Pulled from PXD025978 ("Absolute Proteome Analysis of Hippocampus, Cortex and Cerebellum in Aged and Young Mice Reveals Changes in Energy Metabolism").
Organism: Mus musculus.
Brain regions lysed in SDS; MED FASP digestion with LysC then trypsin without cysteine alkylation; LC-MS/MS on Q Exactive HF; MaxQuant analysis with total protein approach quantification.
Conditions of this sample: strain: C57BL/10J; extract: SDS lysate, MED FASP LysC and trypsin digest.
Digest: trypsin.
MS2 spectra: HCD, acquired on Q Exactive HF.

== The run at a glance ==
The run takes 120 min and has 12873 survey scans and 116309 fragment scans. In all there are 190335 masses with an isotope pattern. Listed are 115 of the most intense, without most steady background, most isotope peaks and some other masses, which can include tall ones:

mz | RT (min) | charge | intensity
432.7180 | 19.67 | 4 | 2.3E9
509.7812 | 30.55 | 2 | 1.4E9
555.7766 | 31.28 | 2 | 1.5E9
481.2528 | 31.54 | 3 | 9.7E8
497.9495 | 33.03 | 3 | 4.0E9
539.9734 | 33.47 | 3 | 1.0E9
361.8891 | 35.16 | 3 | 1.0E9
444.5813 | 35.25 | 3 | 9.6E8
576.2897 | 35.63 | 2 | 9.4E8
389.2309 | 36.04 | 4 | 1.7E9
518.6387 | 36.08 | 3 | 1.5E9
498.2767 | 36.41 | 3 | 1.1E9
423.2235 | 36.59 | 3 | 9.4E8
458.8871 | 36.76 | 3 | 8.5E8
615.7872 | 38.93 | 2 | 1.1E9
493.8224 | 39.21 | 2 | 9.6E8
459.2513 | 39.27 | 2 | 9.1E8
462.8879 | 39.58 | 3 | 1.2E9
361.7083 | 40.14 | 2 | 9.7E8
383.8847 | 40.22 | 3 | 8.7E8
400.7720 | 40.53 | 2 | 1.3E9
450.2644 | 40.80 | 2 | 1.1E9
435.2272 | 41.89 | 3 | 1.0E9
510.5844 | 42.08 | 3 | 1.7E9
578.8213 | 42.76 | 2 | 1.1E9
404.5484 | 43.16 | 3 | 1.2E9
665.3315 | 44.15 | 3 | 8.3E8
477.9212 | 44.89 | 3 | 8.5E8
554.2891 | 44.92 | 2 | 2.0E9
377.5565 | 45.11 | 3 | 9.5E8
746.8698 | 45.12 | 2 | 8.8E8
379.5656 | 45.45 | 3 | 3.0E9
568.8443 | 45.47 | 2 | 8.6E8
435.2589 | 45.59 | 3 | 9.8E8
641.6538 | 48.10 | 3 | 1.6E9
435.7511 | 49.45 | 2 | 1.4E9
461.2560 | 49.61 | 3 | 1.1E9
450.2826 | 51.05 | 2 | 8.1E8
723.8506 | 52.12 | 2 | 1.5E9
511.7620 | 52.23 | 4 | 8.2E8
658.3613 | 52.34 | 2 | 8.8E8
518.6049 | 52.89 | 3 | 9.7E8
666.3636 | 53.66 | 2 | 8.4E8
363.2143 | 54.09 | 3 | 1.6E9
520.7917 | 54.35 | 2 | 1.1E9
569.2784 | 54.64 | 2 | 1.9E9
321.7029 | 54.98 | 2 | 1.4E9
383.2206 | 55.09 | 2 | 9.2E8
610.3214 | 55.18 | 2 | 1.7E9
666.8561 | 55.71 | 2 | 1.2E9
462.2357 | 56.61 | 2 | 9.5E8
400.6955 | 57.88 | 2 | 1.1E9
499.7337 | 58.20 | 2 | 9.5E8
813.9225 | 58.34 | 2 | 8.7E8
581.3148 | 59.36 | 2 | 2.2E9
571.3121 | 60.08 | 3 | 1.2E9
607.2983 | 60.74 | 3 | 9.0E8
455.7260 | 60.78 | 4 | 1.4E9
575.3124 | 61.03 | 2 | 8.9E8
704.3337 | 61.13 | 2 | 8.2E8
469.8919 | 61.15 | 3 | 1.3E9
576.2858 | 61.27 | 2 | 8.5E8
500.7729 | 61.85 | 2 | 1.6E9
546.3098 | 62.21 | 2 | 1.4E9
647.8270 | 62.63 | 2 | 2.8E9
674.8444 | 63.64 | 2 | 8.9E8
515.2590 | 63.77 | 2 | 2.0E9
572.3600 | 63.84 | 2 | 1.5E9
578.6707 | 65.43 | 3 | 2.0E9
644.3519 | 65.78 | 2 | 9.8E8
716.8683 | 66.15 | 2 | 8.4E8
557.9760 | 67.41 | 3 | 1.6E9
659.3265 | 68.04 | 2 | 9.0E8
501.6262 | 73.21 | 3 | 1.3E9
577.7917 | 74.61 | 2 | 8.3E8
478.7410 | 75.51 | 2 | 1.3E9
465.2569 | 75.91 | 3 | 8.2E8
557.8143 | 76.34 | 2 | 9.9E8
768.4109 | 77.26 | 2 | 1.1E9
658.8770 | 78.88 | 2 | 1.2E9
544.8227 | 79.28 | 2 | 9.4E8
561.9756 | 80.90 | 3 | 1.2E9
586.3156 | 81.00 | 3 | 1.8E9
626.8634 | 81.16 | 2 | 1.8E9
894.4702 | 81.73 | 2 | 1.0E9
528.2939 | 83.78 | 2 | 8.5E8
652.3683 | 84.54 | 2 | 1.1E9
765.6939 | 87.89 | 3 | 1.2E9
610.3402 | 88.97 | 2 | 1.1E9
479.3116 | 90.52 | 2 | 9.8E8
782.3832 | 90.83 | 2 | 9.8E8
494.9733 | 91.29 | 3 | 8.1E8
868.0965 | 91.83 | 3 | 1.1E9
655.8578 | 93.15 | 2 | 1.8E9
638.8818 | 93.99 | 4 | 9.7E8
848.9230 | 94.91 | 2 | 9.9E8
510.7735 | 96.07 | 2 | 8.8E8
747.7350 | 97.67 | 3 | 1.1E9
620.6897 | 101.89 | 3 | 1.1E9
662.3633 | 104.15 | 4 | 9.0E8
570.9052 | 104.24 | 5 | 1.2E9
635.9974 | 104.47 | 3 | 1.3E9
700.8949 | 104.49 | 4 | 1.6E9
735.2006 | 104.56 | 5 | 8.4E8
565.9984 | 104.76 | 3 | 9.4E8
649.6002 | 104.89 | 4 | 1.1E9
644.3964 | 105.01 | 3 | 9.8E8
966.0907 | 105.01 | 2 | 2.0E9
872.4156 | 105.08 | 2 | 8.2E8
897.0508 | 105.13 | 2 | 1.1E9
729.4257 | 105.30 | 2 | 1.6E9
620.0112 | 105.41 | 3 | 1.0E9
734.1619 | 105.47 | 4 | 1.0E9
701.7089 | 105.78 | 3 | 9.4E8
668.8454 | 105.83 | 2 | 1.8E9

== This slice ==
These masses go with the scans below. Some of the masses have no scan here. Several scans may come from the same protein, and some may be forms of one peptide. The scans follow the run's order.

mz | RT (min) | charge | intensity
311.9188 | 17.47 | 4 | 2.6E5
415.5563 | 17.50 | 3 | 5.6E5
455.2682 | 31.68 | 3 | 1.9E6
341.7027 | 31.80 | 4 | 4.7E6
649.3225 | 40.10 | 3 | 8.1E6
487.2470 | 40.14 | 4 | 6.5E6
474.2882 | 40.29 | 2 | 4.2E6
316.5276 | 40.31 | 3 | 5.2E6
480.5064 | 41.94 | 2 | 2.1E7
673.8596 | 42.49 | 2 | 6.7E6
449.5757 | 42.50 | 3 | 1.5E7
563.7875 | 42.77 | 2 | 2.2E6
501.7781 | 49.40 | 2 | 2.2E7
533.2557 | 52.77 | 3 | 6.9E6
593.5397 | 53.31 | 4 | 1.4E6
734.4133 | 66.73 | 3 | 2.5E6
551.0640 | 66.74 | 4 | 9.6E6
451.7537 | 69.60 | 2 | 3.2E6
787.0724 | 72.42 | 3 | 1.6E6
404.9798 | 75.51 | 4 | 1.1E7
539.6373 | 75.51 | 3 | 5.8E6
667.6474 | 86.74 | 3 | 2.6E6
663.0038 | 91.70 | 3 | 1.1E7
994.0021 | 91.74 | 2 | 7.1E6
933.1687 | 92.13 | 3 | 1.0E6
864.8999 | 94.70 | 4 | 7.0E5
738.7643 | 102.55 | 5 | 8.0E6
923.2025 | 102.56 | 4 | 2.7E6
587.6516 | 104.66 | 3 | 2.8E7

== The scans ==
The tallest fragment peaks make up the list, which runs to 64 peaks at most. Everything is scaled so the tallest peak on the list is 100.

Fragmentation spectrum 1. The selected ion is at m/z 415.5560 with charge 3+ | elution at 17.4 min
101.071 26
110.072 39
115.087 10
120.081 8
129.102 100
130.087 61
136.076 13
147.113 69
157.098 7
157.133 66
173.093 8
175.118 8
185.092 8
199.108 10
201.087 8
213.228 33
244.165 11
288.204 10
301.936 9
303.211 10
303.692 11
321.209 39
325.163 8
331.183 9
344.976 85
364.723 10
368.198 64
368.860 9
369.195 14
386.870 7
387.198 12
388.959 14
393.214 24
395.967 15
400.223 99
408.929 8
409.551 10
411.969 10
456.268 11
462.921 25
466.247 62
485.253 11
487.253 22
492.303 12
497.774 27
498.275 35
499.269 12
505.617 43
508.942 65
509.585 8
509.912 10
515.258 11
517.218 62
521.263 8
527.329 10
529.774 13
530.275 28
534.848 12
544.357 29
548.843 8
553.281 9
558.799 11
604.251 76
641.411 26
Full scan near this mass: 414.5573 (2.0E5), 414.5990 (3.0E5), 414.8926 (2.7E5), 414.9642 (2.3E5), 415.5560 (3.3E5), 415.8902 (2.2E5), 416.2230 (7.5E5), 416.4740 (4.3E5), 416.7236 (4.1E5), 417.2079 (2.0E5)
First choice: NRMDSPQIRK (confidence 99%)
Annotation: imm. Q 101.071, y1-H2O 129.102, y1-NH3 130.087, y1 147.113, y2 303.211, y5(2+) 321.209, y6(2+) 364.723, parent-H2O(3+) 409.551, b4 517.218, y4-NH3 527.329, y4 544.357, b5 604.251, y5 641.411

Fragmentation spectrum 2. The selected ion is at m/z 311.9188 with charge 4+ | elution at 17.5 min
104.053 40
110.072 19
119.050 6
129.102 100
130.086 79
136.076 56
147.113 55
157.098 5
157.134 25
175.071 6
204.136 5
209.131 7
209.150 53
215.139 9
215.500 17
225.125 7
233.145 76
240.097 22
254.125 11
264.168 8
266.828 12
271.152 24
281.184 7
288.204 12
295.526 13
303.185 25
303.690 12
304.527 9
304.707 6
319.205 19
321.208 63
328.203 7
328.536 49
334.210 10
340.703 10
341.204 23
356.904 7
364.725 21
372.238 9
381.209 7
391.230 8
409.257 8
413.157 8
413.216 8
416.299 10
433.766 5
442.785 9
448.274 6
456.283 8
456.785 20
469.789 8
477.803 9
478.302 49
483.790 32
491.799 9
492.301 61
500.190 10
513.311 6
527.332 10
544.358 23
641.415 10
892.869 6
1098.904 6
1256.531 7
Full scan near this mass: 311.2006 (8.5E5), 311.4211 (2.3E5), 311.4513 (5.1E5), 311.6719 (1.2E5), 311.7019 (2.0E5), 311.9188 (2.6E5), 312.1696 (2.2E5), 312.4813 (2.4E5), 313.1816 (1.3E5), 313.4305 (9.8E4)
The same neutral mass as scan 1, at another charge and at about the same time. Shared peaks include scan 1's y1, y4, y5, y5(2+) and y6(2+).
First choice: NRMDSPQIRK (confidence 99%)
Annotation: imm. M 104.053, y1-H2O 129.102, y1-NH3 130.086, y1 147.113, b2-NH3 254.125, y4-NH3(2+) 264.168, b2 271.152, y5(2+) 321.208, y6(2+) 364.725, y3 416.299, b4-NH3 500.190, y4-NH3 527.332, y4 544.358, y5 641.415

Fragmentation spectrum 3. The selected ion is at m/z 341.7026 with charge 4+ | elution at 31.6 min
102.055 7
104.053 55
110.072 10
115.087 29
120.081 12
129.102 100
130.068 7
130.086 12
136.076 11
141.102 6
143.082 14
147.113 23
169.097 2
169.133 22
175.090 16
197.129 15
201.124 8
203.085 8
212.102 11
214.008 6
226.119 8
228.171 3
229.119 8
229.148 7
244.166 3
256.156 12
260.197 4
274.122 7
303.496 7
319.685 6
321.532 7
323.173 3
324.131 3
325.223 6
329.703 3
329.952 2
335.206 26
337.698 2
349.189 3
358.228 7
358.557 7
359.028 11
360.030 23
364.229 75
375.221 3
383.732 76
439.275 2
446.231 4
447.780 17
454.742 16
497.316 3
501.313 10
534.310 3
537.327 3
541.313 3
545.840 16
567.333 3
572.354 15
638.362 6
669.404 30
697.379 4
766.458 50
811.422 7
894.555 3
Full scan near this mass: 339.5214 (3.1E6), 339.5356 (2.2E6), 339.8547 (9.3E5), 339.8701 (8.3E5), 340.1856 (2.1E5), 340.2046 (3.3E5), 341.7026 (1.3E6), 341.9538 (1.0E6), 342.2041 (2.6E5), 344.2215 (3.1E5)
First choice: MAAPVKPPATRPK (confidence 99%)
Annotation: imm. M 104.053, internal-AA-CO 115.087, y1-H2O 129.102, y1-NH3 130.086, internal-AP-CO 141.102, internal-AA 143.082, y1 147.113, internal-AP 169.097, internal-PV-CO 169.133, a2 175.090, internal-PV 197.129, b2 203.085, internal-VK 228.171, y2 244.166, y7(3+) 256.156, b3 274.122, internal-PVK 325.223, y6(2+) 335.206, y10(3+) 364.229, y7-NH3(2+) 375.221, y7(2+) 383.732, y8(2+) 447.780, y9(2+) 497.316, y4 501.313, y10-NH3(2+) 537.327, y10(2+) 545.840, y5 572.354, y6 669.404, y7 766.458, y8 894.555

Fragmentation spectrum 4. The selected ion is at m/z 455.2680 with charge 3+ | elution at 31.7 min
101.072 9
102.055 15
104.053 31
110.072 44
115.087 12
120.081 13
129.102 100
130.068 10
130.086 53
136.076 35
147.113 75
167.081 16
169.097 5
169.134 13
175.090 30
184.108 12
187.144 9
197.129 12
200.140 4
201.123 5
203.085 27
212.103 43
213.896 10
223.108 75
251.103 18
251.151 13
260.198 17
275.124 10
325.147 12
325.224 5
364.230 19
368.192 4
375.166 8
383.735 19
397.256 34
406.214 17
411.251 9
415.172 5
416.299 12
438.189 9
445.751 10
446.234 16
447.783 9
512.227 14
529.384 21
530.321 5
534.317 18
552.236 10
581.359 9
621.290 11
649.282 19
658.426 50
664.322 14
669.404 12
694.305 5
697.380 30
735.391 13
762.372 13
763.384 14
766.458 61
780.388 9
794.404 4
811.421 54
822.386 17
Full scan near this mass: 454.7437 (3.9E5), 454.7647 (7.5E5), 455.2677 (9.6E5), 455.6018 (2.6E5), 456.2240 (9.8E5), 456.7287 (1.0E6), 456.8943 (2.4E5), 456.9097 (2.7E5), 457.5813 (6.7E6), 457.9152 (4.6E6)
The same neutral mass as scan 3, at another charge and at about the same time. The peaks in common include that scan's b2, y1, y6, y7, y7(2+), y8(2+) and y10(3+).
First choice: MAAPVKPPATRPK (confidence 75%)
Annotation: imm. M 104.053, y1-H2O 129.102, y1-NH3 130.086, y1 147.113, a2 175.090, b2 203.085, internal-PVK 325.224, y10(3+) 364.230, y7(2+) 383.735, y8(2+) 447.783, y11(2+) 581.359, y6 669.404, y7 766.458

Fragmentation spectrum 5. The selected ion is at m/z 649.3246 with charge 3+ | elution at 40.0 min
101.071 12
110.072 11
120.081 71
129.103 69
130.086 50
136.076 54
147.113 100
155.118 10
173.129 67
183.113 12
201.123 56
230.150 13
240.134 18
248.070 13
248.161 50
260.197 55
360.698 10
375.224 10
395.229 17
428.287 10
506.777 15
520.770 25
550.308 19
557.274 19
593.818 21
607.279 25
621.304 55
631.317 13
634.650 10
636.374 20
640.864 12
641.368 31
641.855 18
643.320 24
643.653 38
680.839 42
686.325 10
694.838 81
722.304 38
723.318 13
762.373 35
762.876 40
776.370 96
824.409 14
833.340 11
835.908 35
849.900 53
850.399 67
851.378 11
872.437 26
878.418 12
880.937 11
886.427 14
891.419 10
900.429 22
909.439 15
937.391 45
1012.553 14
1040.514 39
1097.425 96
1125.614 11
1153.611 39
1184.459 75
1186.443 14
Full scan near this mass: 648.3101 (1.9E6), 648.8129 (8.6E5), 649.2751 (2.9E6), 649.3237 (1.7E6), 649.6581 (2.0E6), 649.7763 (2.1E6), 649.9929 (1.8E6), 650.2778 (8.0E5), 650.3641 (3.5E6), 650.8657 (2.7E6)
First choice: RRANQQETEQFYFTK (confidence 90%)
Annotation: imm. Q 101.071, imm. F 120.081, y1-H2O 129.103, y1-NH3 130.086, imm. Y 136.076, y1 147.113, y2-H2O 230.150, y2 248.161, y3 395.229, b9(2+) 557.274, b10(2+) 621.304, parent-H2O(3+) 643.320, parent-NH3(3+) 643.653, b11-NH3(2+) 686.325, b11(2+) 694.838, b12(2+) 776.370, b13(2+) 849.900, b13(2+) 13C 850.399, y14-H2O(2+) 886.427, b14-H2O(2+) 891.419, b14(2+) 900.429
Probable second peptide in the scan: LSGCSQDCEDLK, 2+, precursor 649.28. Ions: b2 201.123, y2 260.197, y3 375.224, y5 607.279, y6 722.304, y8 937.391, y10 1097.425, y11 1184.459

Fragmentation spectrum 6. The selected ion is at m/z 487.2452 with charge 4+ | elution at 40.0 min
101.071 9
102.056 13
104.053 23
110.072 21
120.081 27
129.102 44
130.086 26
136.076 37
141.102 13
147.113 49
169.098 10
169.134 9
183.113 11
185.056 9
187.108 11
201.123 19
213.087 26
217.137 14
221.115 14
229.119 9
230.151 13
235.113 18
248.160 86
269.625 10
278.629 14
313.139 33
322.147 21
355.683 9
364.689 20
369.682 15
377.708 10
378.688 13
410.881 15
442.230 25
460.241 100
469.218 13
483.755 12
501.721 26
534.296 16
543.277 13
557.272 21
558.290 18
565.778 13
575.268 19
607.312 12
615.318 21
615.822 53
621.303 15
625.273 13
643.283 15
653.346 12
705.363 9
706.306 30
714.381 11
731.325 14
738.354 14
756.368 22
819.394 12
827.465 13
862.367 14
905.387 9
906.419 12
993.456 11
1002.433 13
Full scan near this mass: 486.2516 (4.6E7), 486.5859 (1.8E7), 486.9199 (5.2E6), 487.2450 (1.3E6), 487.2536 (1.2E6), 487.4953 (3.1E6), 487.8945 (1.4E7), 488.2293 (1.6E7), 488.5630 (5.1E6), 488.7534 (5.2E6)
Same neutral mass as scan 5, at another charge and at about the same time. Recurring here: that scan's b9(2+), b10(2+), y1 and y2.
First choice: RRANQQETEQFYFTK (confidence 99%)
Annotation: imm. Q 101.071, imm. E 102.056, imm. F 120.081, y1-H2O 129.102, y1-NH3 130.086, imm. Y 136.076, y1 147.113, y2-H2O 230.151, y2 248.160, b6(2+) 377.708, b7(2+) 442.230, b8-H2O(2+) 483.755, b9(2+) 557.272, y4 558.290, b10(2+) 621.303, y5 705.363

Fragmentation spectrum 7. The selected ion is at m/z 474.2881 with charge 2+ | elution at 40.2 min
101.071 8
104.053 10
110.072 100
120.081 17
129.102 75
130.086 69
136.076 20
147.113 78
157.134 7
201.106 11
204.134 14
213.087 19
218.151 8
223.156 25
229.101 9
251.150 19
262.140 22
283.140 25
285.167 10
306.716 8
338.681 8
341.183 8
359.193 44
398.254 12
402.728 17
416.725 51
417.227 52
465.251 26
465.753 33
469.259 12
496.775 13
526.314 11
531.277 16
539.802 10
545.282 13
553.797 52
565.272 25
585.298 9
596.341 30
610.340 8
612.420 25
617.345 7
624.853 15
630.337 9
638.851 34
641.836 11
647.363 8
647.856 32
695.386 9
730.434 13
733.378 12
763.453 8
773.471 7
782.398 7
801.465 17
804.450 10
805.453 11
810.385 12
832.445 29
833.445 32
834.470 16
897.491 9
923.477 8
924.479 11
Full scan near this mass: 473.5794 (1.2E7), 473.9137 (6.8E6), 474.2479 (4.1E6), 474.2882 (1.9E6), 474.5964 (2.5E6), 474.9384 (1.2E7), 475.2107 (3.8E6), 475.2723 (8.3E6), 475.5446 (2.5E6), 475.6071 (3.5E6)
First choice: LAERFLAK (confidence 95%)
Annotation: imm. F 120.081, y1-H2O 129.102, y1-NH3 130.086, y1 147.113, a2 157.134, y2 218.151, b5 617.345, b6 730.434, y6 763.453, a7 773.471, b7 801.465, y7 834.470

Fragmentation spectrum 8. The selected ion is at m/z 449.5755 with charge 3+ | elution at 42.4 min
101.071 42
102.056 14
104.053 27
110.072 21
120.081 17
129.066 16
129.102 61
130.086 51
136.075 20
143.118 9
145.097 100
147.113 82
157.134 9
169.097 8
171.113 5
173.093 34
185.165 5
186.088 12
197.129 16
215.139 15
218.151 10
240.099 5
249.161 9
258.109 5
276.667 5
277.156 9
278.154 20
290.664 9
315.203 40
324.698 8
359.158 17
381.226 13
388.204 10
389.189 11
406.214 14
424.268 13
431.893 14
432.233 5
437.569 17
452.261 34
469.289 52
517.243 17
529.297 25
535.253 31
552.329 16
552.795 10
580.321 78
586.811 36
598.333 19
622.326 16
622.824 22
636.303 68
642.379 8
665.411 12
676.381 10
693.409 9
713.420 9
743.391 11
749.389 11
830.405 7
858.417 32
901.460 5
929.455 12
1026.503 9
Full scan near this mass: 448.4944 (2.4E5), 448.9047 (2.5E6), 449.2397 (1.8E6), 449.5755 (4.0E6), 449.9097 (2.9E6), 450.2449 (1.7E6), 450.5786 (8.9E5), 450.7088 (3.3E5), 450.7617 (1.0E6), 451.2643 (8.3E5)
First choice: EIRAQLTEQMK (confidence 99%)
Annotation: imm. Q 101.071, a1 102.056, imm. M 104.053, y1-H2O 129.102, y1-NH3 130.086, y1 147.113, a2 215.139, y2 278.154, b5-H2O(2+) 290.664, internal-TEQ 359.158, b3-H2O 381.226, y3-H2O 388.204, y3-NH3 389.189, y3 406.214, b4-H2O 452.261, internal-IRAQ 469.289, y4-H2O 517.243, y4 535.253, y9(2+) 552.795, b5-H2O 580.321, b5 598.333, y5 636.303, b6-H2O 693.409, y6 749.389

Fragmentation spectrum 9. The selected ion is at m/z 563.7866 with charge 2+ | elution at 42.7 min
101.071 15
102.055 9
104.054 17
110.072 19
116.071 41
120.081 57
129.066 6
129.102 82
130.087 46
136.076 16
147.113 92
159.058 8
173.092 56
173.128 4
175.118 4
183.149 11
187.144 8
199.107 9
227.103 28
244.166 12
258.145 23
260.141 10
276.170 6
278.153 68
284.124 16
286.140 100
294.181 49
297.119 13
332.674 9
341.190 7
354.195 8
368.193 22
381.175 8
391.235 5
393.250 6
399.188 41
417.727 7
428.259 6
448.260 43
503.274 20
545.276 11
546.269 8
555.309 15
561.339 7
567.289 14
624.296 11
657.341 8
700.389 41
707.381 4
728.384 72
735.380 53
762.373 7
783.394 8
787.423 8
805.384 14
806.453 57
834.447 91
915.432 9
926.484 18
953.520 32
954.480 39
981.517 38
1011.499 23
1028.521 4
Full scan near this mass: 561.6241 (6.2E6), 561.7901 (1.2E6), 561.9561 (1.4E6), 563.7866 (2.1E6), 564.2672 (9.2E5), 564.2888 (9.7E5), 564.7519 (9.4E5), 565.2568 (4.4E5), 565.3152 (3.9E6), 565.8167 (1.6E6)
First choice: ARFQPGAPEGP (confidence 99%)
Annotation: imm. Q 101.071, imm. E 102.055, y1 116.071, imm. F 120.081, y2 173.092, y3-H2O 284.124, y4-H2O 381.175, y4 399.188, b4 503.274, y7 624.296, b6 657.341, a7 700.389, b7 728.384, a9 926.484, b9 954.480, b10 1011.499

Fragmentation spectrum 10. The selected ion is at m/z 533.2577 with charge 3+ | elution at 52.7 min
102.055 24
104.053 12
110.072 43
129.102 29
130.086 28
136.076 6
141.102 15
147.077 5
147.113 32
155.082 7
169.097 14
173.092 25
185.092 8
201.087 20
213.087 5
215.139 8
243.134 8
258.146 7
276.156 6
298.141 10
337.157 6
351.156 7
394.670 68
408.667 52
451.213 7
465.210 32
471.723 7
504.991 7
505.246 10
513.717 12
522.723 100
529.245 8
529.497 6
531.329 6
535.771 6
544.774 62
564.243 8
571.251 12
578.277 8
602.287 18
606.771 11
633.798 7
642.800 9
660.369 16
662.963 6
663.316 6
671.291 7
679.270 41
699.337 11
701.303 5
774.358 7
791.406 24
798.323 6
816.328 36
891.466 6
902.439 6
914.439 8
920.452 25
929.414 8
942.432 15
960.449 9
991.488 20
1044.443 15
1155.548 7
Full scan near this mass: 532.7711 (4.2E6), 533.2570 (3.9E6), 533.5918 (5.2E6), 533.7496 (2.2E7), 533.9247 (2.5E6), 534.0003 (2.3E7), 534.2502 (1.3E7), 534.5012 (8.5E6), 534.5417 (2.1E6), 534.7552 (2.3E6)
First choice: AEIEMDYSRNLEK (confidence 90%)
Annotation: imm. E 102.055, imm. M 104.053, y1-H2O 129.102, y1-NH3 130.086, imm. Y 136.076, y1 147.113, a2 173.092, b2 201.087, y2-H2O 258.146, y2 276.156, y9(2+) 578.277, y10-H2O(2+) 633.798, y10(2+) 642.800, y11(2+) 699.337, y7-H2O 891.466, y9 1155.548
Probable second peptide in the scan: DERYDHLDPAEMERVEK, 4+, precursor 533.75. Ions: y4 531.329, b4 564.243, y5 660.369, b5 679.270, y6 791.406, b6 816.328, y7 920.452, b7 929.414, y8 991.488, b8 1044.443

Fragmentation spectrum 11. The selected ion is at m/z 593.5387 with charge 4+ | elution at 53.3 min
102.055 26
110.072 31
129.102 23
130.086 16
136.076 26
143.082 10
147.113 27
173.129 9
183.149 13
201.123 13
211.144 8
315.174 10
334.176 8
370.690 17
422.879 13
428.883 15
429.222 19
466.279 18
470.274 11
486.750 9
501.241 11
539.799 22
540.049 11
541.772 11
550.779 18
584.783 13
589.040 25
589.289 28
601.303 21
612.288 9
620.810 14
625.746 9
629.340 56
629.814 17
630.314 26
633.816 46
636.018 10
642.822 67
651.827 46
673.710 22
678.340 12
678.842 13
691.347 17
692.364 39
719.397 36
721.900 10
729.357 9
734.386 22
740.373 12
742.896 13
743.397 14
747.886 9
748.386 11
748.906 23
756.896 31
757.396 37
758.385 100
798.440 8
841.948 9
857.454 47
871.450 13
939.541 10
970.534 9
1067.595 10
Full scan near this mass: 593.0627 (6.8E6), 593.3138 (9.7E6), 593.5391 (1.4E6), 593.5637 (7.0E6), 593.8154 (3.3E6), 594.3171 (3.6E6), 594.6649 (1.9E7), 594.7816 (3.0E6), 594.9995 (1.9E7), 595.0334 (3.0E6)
First choice: QHRESGEGEEEVADSARLMLK (confidence 60%)
Annotation: imm. E 102.055, imm. H 110.072, y1-H2O 129.102, y1-NH3 130.086, y1 147.113, parent-H2O(4+) 589.040, parent-NH3(4+) 589.289, b11-H2O(2+) 625.746
Probable second peptide in the scan: TRLEAYHTQTTPLVEYYRK, 4+, precursor 593.06. Ions: y3 466.279, y4 629.340, b6 734.386, y5 758.385, y6 857.454, y7 970.534, y8 1067.595

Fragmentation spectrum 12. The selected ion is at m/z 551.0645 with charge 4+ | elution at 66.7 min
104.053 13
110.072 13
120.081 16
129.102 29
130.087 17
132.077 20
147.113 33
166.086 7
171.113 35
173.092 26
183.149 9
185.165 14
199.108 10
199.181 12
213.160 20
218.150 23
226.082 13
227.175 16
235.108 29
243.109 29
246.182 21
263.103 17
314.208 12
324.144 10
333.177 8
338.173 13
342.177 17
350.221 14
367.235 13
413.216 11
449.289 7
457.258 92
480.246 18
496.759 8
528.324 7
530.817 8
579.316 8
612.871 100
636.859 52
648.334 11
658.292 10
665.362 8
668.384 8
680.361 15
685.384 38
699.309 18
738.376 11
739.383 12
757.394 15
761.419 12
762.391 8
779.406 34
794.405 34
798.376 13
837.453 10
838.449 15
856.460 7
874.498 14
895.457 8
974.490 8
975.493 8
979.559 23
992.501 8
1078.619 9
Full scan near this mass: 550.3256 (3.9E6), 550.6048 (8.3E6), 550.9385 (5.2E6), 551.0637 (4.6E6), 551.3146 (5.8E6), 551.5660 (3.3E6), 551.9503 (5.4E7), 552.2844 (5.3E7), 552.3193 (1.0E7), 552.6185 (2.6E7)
First choice: VLHVSENPTPLTVRVSPEVK (confidence 90%)
Annotation: imm. H 110.072, y1-H2O 129.102, y1-NH3 130.087, y1 147.113, a2 185.165, b2 213.160, y2 246.182, internal-LTV 314.208, b3 350.221, b4 449.289, b9-H2O(2+) 480.246, y11(2+) 612.871, b6 665.362, b13-H2O(2+) 685.384, b7 779.406

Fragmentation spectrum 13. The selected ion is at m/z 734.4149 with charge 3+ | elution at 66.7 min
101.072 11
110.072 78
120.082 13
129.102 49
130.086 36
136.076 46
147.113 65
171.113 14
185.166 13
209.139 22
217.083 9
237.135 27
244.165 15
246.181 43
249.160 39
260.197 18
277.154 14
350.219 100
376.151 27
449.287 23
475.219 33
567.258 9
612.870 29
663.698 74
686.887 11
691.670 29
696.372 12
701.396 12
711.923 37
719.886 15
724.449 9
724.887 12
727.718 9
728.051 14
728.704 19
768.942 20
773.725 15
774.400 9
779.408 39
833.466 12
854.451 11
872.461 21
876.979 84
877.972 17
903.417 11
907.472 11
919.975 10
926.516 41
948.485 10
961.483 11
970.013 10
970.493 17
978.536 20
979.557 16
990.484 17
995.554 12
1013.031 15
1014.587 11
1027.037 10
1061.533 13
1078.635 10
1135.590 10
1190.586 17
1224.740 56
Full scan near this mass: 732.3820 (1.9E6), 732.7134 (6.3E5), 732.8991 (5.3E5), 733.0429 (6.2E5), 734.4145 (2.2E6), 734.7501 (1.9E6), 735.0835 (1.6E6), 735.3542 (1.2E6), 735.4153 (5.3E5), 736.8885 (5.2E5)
Same neutral mass as scan 12, at another charge and at about the same time. Recurring here: scan 12's b3, b4, b7, y1, y2 and y11(2+).
First choice: VLHVSENPTPLTVRVSPEVK (confidence 90%)
Annotation: imm. H 110.072, y1-H2O 129.102, y1-NH3 130.086, y1 147.113, a2 185.166, internal-HV-CO 209.139, internal-SE 217.083, internal-HV 237.135, y2 246.181, b3 350.219, b4 449.287, y11(2+) 612.870, y18(3+) 663.698, y19(3+) 701.396, y13(2+) 711.923, y14(2+) 768.942, b7 779.408, y15(2+) 833.466, y16(2+) 876.979, y17(2+) 926.516, b18-NH3(2+) 970.013, b18(2+) 978.536, y9 1014.587, y11 1224.740

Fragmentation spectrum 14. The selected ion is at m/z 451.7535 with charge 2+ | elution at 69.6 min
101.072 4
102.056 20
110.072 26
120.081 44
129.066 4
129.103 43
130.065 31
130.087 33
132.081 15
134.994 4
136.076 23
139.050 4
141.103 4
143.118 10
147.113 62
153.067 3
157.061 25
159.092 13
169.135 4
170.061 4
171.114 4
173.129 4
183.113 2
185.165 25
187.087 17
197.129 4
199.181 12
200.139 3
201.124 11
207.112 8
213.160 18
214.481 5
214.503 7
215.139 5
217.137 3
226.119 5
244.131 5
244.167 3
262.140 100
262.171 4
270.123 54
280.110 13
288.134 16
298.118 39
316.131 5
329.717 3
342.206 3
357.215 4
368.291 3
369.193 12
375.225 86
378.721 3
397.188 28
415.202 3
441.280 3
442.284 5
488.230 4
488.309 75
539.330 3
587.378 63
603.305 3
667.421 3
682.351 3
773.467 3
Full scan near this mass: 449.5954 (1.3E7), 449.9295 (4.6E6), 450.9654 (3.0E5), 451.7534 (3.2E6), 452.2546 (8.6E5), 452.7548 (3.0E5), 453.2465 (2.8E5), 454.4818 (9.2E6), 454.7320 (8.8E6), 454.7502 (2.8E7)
First choice: EWVIIDK (confidence 95%)
Annotation: a1 102.056, y1-H2O 129.103, y1-NH3 130.087, y1 147.113, imm. W 159.092, internal-VI-CO 185.165, internal-VI 213.160, y2-H2O 244.131, y2 262.140, a2 288.134, b2-H2O 298.118, b2 316.131, internal-IID 342.206, y3-H2O 357.215, y3 375.225, y6-NH3(2+) 378.721, b3-H2O 397.188, b3 415.202, y4 488.309, y5 587.378, y6 773.467

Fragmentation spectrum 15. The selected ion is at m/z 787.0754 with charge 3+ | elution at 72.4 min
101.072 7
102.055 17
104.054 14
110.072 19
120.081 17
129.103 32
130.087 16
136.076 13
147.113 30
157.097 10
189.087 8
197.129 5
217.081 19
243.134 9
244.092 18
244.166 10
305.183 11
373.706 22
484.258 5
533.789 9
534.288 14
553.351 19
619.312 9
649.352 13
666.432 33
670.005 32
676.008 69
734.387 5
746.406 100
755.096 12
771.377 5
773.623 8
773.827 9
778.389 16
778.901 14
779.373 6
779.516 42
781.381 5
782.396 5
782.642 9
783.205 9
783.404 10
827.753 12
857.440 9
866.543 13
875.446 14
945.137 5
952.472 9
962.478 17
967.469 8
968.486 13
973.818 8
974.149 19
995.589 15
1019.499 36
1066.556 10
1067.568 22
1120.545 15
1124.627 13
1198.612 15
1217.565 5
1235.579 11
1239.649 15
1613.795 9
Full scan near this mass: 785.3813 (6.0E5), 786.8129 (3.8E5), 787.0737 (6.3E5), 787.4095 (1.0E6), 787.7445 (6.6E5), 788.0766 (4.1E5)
First choice: SRIPVLLSEEDTGSEPSGSLSAK (confidence 99%)
Annotation: imm. E 102.055, y1-H2O 129.103, y1-NH3 130.087, y1 147.113, internal-SE-CO 189.087, internal-PV 197.129, internal-SE 217.081, y3 305.183, y8(2+) 373.706, b5 553.351, y7 649.352, b6 666.432, y8 746.406, b7 779.516, y9-H2O 857.440, b8 866.543, y9 875.446, y10 962.478, b9 995.589, y11 1019.499, y12 1120.545, b10 1124.627, y13-H2O 1217.565, y13 1235.579, b11 1239.649, b15 1613.795

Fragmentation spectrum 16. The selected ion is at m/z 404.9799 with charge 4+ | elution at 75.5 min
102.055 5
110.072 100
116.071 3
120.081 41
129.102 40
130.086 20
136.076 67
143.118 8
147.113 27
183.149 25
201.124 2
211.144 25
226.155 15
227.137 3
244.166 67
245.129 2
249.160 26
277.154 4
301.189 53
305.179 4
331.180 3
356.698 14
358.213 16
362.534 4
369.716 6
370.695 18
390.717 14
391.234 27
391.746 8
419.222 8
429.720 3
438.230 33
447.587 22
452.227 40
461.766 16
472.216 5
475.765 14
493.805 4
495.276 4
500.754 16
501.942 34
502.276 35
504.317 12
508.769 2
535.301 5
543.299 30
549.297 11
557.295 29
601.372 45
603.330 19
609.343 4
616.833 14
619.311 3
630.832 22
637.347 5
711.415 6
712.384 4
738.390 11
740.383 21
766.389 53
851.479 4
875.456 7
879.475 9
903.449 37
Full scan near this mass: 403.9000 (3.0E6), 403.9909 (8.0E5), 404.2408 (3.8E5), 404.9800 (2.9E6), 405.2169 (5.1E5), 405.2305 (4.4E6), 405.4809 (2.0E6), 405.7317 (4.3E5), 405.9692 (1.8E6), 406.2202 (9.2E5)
First choice: LYFRGLEHPLFPK (confidence 99%)
Annotation: imm. E 102.055, imm. H 110.072, imm. F 120.081, y1-H2O 129.102, y1-NH3 130.086, imm. Y 136.076, y1 147.113, internal-PL-CO 183.149, internal-PL 211.144, y2-H2O 226.155, y2-NH3 227.137, y2 244.166, internal-FP 245.129, a2 249.160, b2 277.154, y5(2+) 301.189, internal-PLF 358.213, y6(2+) 369.716, y3 391.234, y11(3+) 447.587, y12(3+) 501.942, y12(3+) 13C 502.276, y4 504.317, b8(2+) 508.769, b9(2+) 557.295, y5 601.372, b5 637.347, a7 851.479, b7 879.475

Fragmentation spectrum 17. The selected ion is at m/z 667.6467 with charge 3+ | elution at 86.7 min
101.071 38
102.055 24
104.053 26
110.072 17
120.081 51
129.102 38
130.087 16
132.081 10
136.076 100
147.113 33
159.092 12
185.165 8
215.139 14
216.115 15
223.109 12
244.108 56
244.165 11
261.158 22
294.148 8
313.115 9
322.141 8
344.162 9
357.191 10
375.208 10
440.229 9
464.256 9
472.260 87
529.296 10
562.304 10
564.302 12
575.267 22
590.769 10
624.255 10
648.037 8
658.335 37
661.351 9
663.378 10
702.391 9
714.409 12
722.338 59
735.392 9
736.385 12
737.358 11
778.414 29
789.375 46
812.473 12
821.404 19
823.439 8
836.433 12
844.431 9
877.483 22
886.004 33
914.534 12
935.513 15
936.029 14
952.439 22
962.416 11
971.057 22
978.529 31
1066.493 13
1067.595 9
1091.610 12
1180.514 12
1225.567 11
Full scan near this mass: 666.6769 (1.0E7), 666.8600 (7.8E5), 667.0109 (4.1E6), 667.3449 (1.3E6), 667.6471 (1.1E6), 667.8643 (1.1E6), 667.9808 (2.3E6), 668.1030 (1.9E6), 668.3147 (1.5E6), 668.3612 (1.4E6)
First choice: QRLMEMYNNVFCPPMK (confidence 99%)
Annotation: a1 101.071, imm. E 102.055, imm. M 104.053, imm. F 120.081, y1-H2O 129.102, y1-NH3 130.087, imm. Y 136.076, y1 147.113, y3 375.208, y4 472.260, b4 529.296, y5 575.267, b9(2+) 590.769, b5 658.335, y6 722.338, b6 789.375, y7 821.404, b7 952.439, b8 1066.493, b9 1180.514

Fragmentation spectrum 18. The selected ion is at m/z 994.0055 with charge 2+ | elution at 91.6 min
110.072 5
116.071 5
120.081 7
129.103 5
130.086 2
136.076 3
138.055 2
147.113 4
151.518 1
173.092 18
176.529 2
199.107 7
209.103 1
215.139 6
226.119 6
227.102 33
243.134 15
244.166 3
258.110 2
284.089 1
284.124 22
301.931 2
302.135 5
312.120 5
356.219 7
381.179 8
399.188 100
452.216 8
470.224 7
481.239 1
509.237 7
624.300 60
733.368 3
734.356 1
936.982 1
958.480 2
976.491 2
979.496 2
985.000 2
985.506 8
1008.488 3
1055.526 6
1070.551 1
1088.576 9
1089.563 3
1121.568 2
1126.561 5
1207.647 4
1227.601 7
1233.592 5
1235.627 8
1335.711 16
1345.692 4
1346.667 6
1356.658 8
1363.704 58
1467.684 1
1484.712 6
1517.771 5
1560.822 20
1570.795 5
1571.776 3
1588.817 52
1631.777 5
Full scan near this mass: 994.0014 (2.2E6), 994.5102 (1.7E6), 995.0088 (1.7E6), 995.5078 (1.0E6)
Against scan 9, this peptide measures about 860.44 Da heavier. Shared peaks include that scan's y1, y2, y4 and y7. Moved by the same mass: scan 9's b4 to 1363.704 (b11 here), b6 to 1517.771 (b13 here), b7 to 1588.817 (b14 here).
First choice: ELIFQETARFQPGAPEGP (confidence 99%)
Annotation: y1 116.071, imm. F 120.081, y2 173.092, internal-PE-CO 199.107, a2 215.139, internal-QP 226.119, internal-PE 227.102, b2 243.134, internal-QE 258.110, y3-H2O 284.124, y3 302.135, b3 356.219, y4-H2O 381.179, y4 399.188, y5-H2O 452.216, y5 470.224, y6-H2O 509.237, y7 624.300, y8-H2O 734.356, parent-H2O(2+) 985.000, y10 1055.526, b9 1088.576, y11 1126.561, y12 1227.601, a11 1335.711, b11-H2O 1345.692, b11-NH3 1346.667, y13 1356.658, b11 1363.704, y14-NH3 1467.684, y14 1484.712, b13 1517.771, a14 1560.822, b14-H2O 1570.795, b14-NH3 1571.776, b14 1588.817, y15 1631.777

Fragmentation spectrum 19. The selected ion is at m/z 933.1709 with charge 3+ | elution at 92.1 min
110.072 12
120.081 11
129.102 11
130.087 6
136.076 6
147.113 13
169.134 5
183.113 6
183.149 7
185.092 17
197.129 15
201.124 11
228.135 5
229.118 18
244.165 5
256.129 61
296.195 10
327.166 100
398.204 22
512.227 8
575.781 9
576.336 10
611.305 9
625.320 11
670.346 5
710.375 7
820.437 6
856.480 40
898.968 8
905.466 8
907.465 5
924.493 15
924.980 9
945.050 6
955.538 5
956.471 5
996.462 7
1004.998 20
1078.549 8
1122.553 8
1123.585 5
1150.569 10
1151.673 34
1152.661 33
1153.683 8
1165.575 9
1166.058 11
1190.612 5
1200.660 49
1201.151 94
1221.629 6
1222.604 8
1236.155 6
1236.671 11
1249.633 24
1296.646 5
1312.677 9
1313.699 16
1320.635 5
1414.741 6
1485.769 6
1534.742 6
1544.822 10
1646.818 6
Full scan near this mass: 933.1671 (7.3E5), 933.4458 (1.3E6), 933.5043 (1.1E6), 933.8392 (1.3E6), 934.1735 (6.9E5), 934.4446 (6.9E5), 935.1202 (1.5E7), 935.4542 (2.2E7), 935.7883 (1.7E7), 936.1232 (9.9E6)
First choice: (ac)-AAAAAPGGGGGEPRGTAGVVPVVPGEVEVVK (confidence 90%)
Annotation: y1-H2O 129.102, y1-NH3 130.087, y1 147.113, internal-VP-CO 169.134, b2 185.092, internal-VP 197.129, internal-EV-CO 201.124, a3 228.135, internal-EV 229.118, b3 256.129, internal-VVP 296.195, b4 327.166, b5 398.204, y11(2+) 576.336, internal-PGEVEV 611.305, y8 856.480, y19(2+) 945.050, y9 955.538, y11 1151.673, y26(2+) 1200.660, y26(2+) 13C 1201.151, y27(2+) 1236.155, b16 1320.635, b20 1646.818

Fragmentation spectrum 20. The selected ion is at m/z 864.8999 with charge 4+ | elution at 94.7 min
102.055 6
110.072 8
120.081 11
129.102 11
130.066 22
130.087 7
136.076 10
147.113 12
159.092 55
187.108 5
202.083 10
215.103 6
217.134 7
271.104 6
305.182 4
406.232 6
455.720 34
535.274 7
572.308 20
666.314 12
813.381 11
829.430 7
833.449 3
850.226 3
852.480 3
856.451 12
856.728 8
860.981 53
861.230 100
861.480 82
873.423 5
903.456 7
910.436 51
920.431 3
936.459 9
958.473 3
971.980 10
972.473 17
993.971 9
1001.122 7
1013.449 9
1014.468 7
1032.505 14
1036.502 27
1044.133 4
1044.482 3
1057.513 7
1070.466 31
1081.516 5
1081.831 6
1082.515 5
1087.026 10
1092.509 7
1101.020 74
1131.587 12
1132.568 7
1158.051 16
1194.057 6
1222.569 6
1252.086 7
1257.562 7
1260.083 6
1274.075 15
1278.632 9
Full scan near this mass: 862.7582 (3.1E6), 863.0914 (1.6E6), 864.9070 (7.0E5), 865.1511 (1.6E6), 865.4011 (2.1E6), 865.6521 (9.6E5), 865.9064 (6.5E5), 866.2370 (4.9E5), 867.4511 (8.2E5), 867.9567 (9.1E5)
First choice: VDLESEREVSSNEGRALAEEWGCPFMETSAK (confidence 99%)
Annotation: imm. E 102.055, imm. F 120.081, y1-H2O 129.102, y1-NH3 130.087, y1 147.113, imm. W 159.092, a2 187.108, internal-SN 202.083, b2 215.103, y3 305.182, y4 406.232, y8(2+) 455.720, y5 535.274, y6 666.314, y7 813.381, y8 910.436, b17(2+) 936.459, b18(2+) 971.980, b18(2+) 13C 972.473, y9 1013.449, b19(2+) 1036.502, b9 1057.513, y10 1070.466, b20-NH3(2+) 1092.509, b20(2+) 1101.020, b21(2+) 1194.057, b22(2+) 1222.569, b23(2+) 1274.075

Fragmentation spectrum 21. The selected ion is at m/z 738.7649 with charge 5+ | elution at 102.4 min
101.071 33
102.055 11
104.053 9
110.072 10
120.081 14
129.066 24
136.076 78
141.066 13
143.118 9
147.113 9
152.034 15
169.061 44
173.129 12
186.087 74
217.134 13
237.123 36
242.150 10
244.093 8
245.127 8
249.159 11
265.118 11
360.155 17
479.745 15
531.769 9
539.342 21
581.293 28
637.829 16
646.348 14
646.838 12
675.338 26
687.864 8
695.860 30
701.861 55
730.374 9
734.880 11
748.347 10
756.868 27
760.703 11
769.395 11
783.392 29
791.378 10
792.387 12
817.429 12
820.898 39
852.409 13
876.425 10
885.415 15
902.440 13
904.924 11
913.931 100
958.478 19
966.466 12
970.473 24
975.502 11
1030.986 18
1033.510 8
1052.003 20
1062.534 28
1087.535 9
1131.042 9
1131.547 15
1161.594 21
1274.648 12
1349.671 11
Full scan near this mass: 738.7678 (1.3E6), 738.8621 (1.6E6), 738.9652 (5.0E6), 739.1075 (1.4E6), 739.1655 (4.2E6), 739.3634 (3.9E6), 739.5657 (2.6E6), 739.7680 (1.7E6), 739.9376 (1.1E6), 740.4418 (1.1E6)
First choice: GQPFDVGPRYTQLQYIGEGAYGMVSSAYDHVRK (confidence 99%)
Annotation: imm. Q 101.071, imm. E 102.055, imm. M 104.053, imm. H 110.072, imm. F 120.081, internal-GA 129.066, imm. Y 136.076, y1 147.113, b2-NH3 169.061, b2 186.087, internal-PF-CO 217.134, internal-YT-CO 237.123, internal-QL 242.150, internal-GEG 244.093, internal-PF 245.127, internal-YT 265.118, internal-PFD 360.155, y8-NH3(2+) 479.745, y9(2+) 531.769, y4 539.342, y12(2+) 675.338, b13(2+) 730.374, y13-NH3(2+) 748.347, y13(2+) 756.868, y14(2+) 792.387, y6 817.429, y15(2+) 820.898, y16(2+) 885.415, y17-H2O(2+) 904.924, y17(2+) 913.931, y8-NH3 958.478, y18(2+) 970.473, y8 975.502, y19(2+) 1052.003, y9 1062.534, y29(3+) 1087.535, y10 1161.594, y12 1349.671

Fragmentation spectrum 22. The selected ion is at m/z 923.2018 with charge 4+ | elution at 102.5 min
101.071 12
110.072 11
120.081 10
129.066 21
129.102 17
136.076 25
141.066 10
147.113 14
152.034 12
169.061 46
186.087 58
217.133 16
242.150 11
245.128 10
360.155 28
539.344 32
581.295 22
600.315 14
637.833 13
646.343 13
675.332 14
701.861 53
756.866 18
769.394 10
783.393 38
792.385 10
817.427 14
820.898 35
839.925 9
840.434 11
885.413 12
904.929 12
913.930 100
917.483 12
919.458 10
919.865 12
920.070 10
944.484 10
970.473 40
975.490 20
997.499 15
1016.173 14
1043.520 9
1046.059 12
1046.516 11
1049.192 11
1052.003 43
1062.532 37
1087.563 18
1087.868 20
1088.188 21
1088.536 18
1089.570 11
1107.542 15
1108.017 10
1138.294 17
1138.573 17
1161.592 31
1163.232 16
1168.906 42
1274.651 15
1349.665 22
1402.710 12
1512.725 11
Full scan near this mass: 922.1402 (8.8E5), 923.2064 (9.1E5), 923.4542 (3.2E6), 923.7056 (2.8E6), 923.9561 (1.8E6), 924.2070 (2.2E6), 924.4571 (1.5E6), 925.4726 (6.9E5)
Same neutral mass as scan 21, in a different charge state and at about the same time. Shared peaks include scan 21's y12(2+), y13(2+), y14(2+), y15(2+), y16(2+), y17(2+), y18(2+) and y19(2+).
First choice: GQPFDVGPRYTQLQYIGEGAYGMVSSAYDHVRK (confidence 99%)
Annotation: imm. Q 101.071, imm. H 110.072, imm. F 120.081, internal-GA 129.066, y1-H2O 129.102, imm. Y 136.076, y1 147.113, b2-NH3 169.061, b2 186.087, internal-PF-CO 217.133, internal-QL 242.150, internal-PF 245.128, internal-PFD 360.155, y4 539.344, y12(2+) 675.332, y13(2+) 756.866, y14(2+) 792.385, y6 817.427, y15(2+) 820.898, y16(2+) 885.413, y17-H2O(2+) 904.929, y17(2+) 913.930, y18(2+) 970.473, y8 975.490, y27(3+) 1016.173, y28(3+) 1049.192, y19(2+) 1052.003, y9 1062.532, y10 1161.592, y31(3+) 1168.906, y12 1349.665, y13 1512.725

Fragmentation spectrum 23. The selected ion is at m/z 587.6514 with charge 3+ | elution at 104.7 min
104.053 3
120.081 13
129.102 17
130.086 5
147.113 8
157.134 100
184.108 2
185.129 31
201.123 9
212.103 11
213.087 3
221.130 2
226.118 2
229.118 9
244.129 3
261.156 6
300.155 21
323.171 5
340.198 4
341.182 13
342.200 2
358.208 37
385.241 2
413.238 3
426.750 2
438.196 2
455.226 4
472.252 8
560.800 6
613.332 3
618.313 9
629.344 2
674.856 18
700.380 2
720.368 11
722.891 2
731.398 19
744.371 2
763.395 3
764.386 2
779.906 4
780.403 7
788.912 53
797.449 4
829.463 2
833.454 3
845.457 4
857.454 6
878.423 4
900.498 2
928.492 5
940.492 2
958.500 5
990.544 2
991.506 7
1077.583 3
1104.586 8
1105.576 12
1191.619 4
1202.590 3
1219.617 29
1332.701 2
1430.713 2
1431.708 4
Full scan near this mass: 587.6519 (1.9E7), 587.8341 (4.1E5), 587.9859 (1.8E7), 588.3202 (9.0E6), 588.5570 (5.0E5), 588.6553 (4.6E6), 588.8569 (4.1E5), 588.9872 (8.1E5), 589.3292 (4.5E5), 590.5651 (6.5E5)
First choice: ALDLLDRMLTFNPNK (confidence 99%)
Annotation: imm. M 104.053, imm. F 120.081, y1-H2O 129.102, y1-NH3 130.086, y1 147.113, a2 157.134, internal-NP-CO 184.108, b2 185.129, internal-LD-CO 201.123, internal-NP 212.103, internal-LD 229.118, y2-NH3 244.129, y2 261.156, b3 300.155, y3-H2O 340.198, y3-NH3 341.182, internal-LDL 342.200, y3 358.208, b4 413.238, y4-NH3 455.226, y4 472.252, y9(2+) 560.800, y10(2+) 618.313, y11(2+) 674.856, y6 720.368, y12-NH3(2+) 722.891, y12(2+) 731.398, y13-H2O(2+) 779.906, y13-NH3(2+) 780.403, y13(2+) 788.912, b7 797.449, y7 833.454, y14(2+) 845.457, a8 900.498, b8 928.492

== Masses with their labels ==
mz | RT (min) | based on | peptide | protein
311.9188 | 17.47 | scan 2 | NRMDSPQIRK | Srgap2
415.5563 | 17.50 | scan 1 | NRMDSPQIRK | Srgap2
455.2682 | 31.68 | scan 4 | MAAPVKPPATRPK (uncertain) | Srgap2, if the peptide is right
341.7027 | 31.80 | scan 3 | MAAPVKPPATRPK | Srgap2
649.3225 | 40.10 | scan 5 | RRANQQETEQFYFTK | Srgap2
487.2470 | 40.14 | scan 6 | RRANQQETEQFYFTK | Srgap2
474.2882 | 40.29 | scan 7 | LAERFLAK | Srgap2
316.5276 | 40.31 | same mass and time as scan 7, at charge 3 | LAERFLAK | Srgap2
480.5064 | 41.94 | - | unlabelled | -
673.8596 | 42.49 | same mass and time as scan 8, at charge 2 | EIRAQLTEQMK | Srgap2
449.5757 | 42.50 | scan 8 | EIRAQLTEQMK | Srgap2
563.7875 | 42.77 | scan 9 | ARFQPGAPEGP | Mapk3
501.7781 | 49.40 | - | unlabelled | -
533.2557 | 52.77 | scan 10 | AEIEMDYSRNLEK | Srgap2
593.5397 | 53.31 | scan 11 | QHRESGEGEEEVADSARLMLK (uncertain) | Lrrc47, if the peptide is right
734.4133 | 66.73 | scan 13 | VLHVSENPTPLTVRVSPEVK | Lrrc47
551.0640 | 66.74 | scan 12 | VLHVSENPTPLTVRVSPEVK | Lrrc47
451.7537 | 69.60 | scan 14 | EWVIIDK | Ttbk1 (or a close relative)
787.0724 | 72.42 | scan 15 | SRIPVLLSEEDTGSEPSGSLSAK | Ttbk1
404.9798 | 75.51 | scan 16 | LYFRGLEHPLFPK | Srgap2
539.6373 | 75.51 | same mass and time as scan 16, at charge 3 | LYFRGLEHPLFPK | Srgap2
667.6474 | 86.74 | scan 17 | QRLMEMYNNVFCPPMK | Srgap2
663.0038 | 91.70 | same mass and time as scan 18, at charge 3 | ELIFQETARFQPGAPEGP | Mapk3
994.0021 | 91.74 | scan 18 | ELIFQETARFQPGAPEGP | Mapk3
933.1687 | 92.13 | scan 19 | (ac)-AAAAAPGGGGGEPRGTAGVVPVVPGEVEVVK | Mapk3
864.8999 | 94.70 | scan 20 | VDLESEREVSSNEGRALAEEWGCPFMETSAK | Rap2a
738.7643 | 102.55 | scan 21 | GQPFDVGPRYTQLQYIGEGAYGMVSSAYDHVRK | Mapk3
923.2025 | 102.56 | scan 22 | GQPFDVGPRYTQLQYIGEGAYGMVSSAYDHVRK | Mapk3
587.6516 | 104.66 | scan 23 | ALDLLDRMLTFNPNK | Mapk3

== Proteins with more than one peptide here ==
- Scans 1, 2, 3, 5, 6, 7, 8, 10, 16 and 17: 8 peptides of SLIT-ROBO Rho GTPase-activating protein 2 (Srgap2, Q91Z67). These scans cover residues 23-33, 57-77, 327-342, 439-453, 567-579, 912-921 and 1030-1042 of its 1071 residues. Scan 4 may belong here too.
- Scans 9, 18, 19, 21, 22 and 23: 5 peptides of Mitogen-activated protein kinase 3 (Mapk3, Q63844). These scans cover residues 3-66, 304-318 and 363-380 of its 380 residues.
- Scans 14 and 15: 2 peptides of Tau-tubulin kinase 1 (Ttbk1, Q6PCN3). These scans cover residues 543-549 and 1047-1069 of its 1308 residues. 1 of the peptides could also come from a close relative.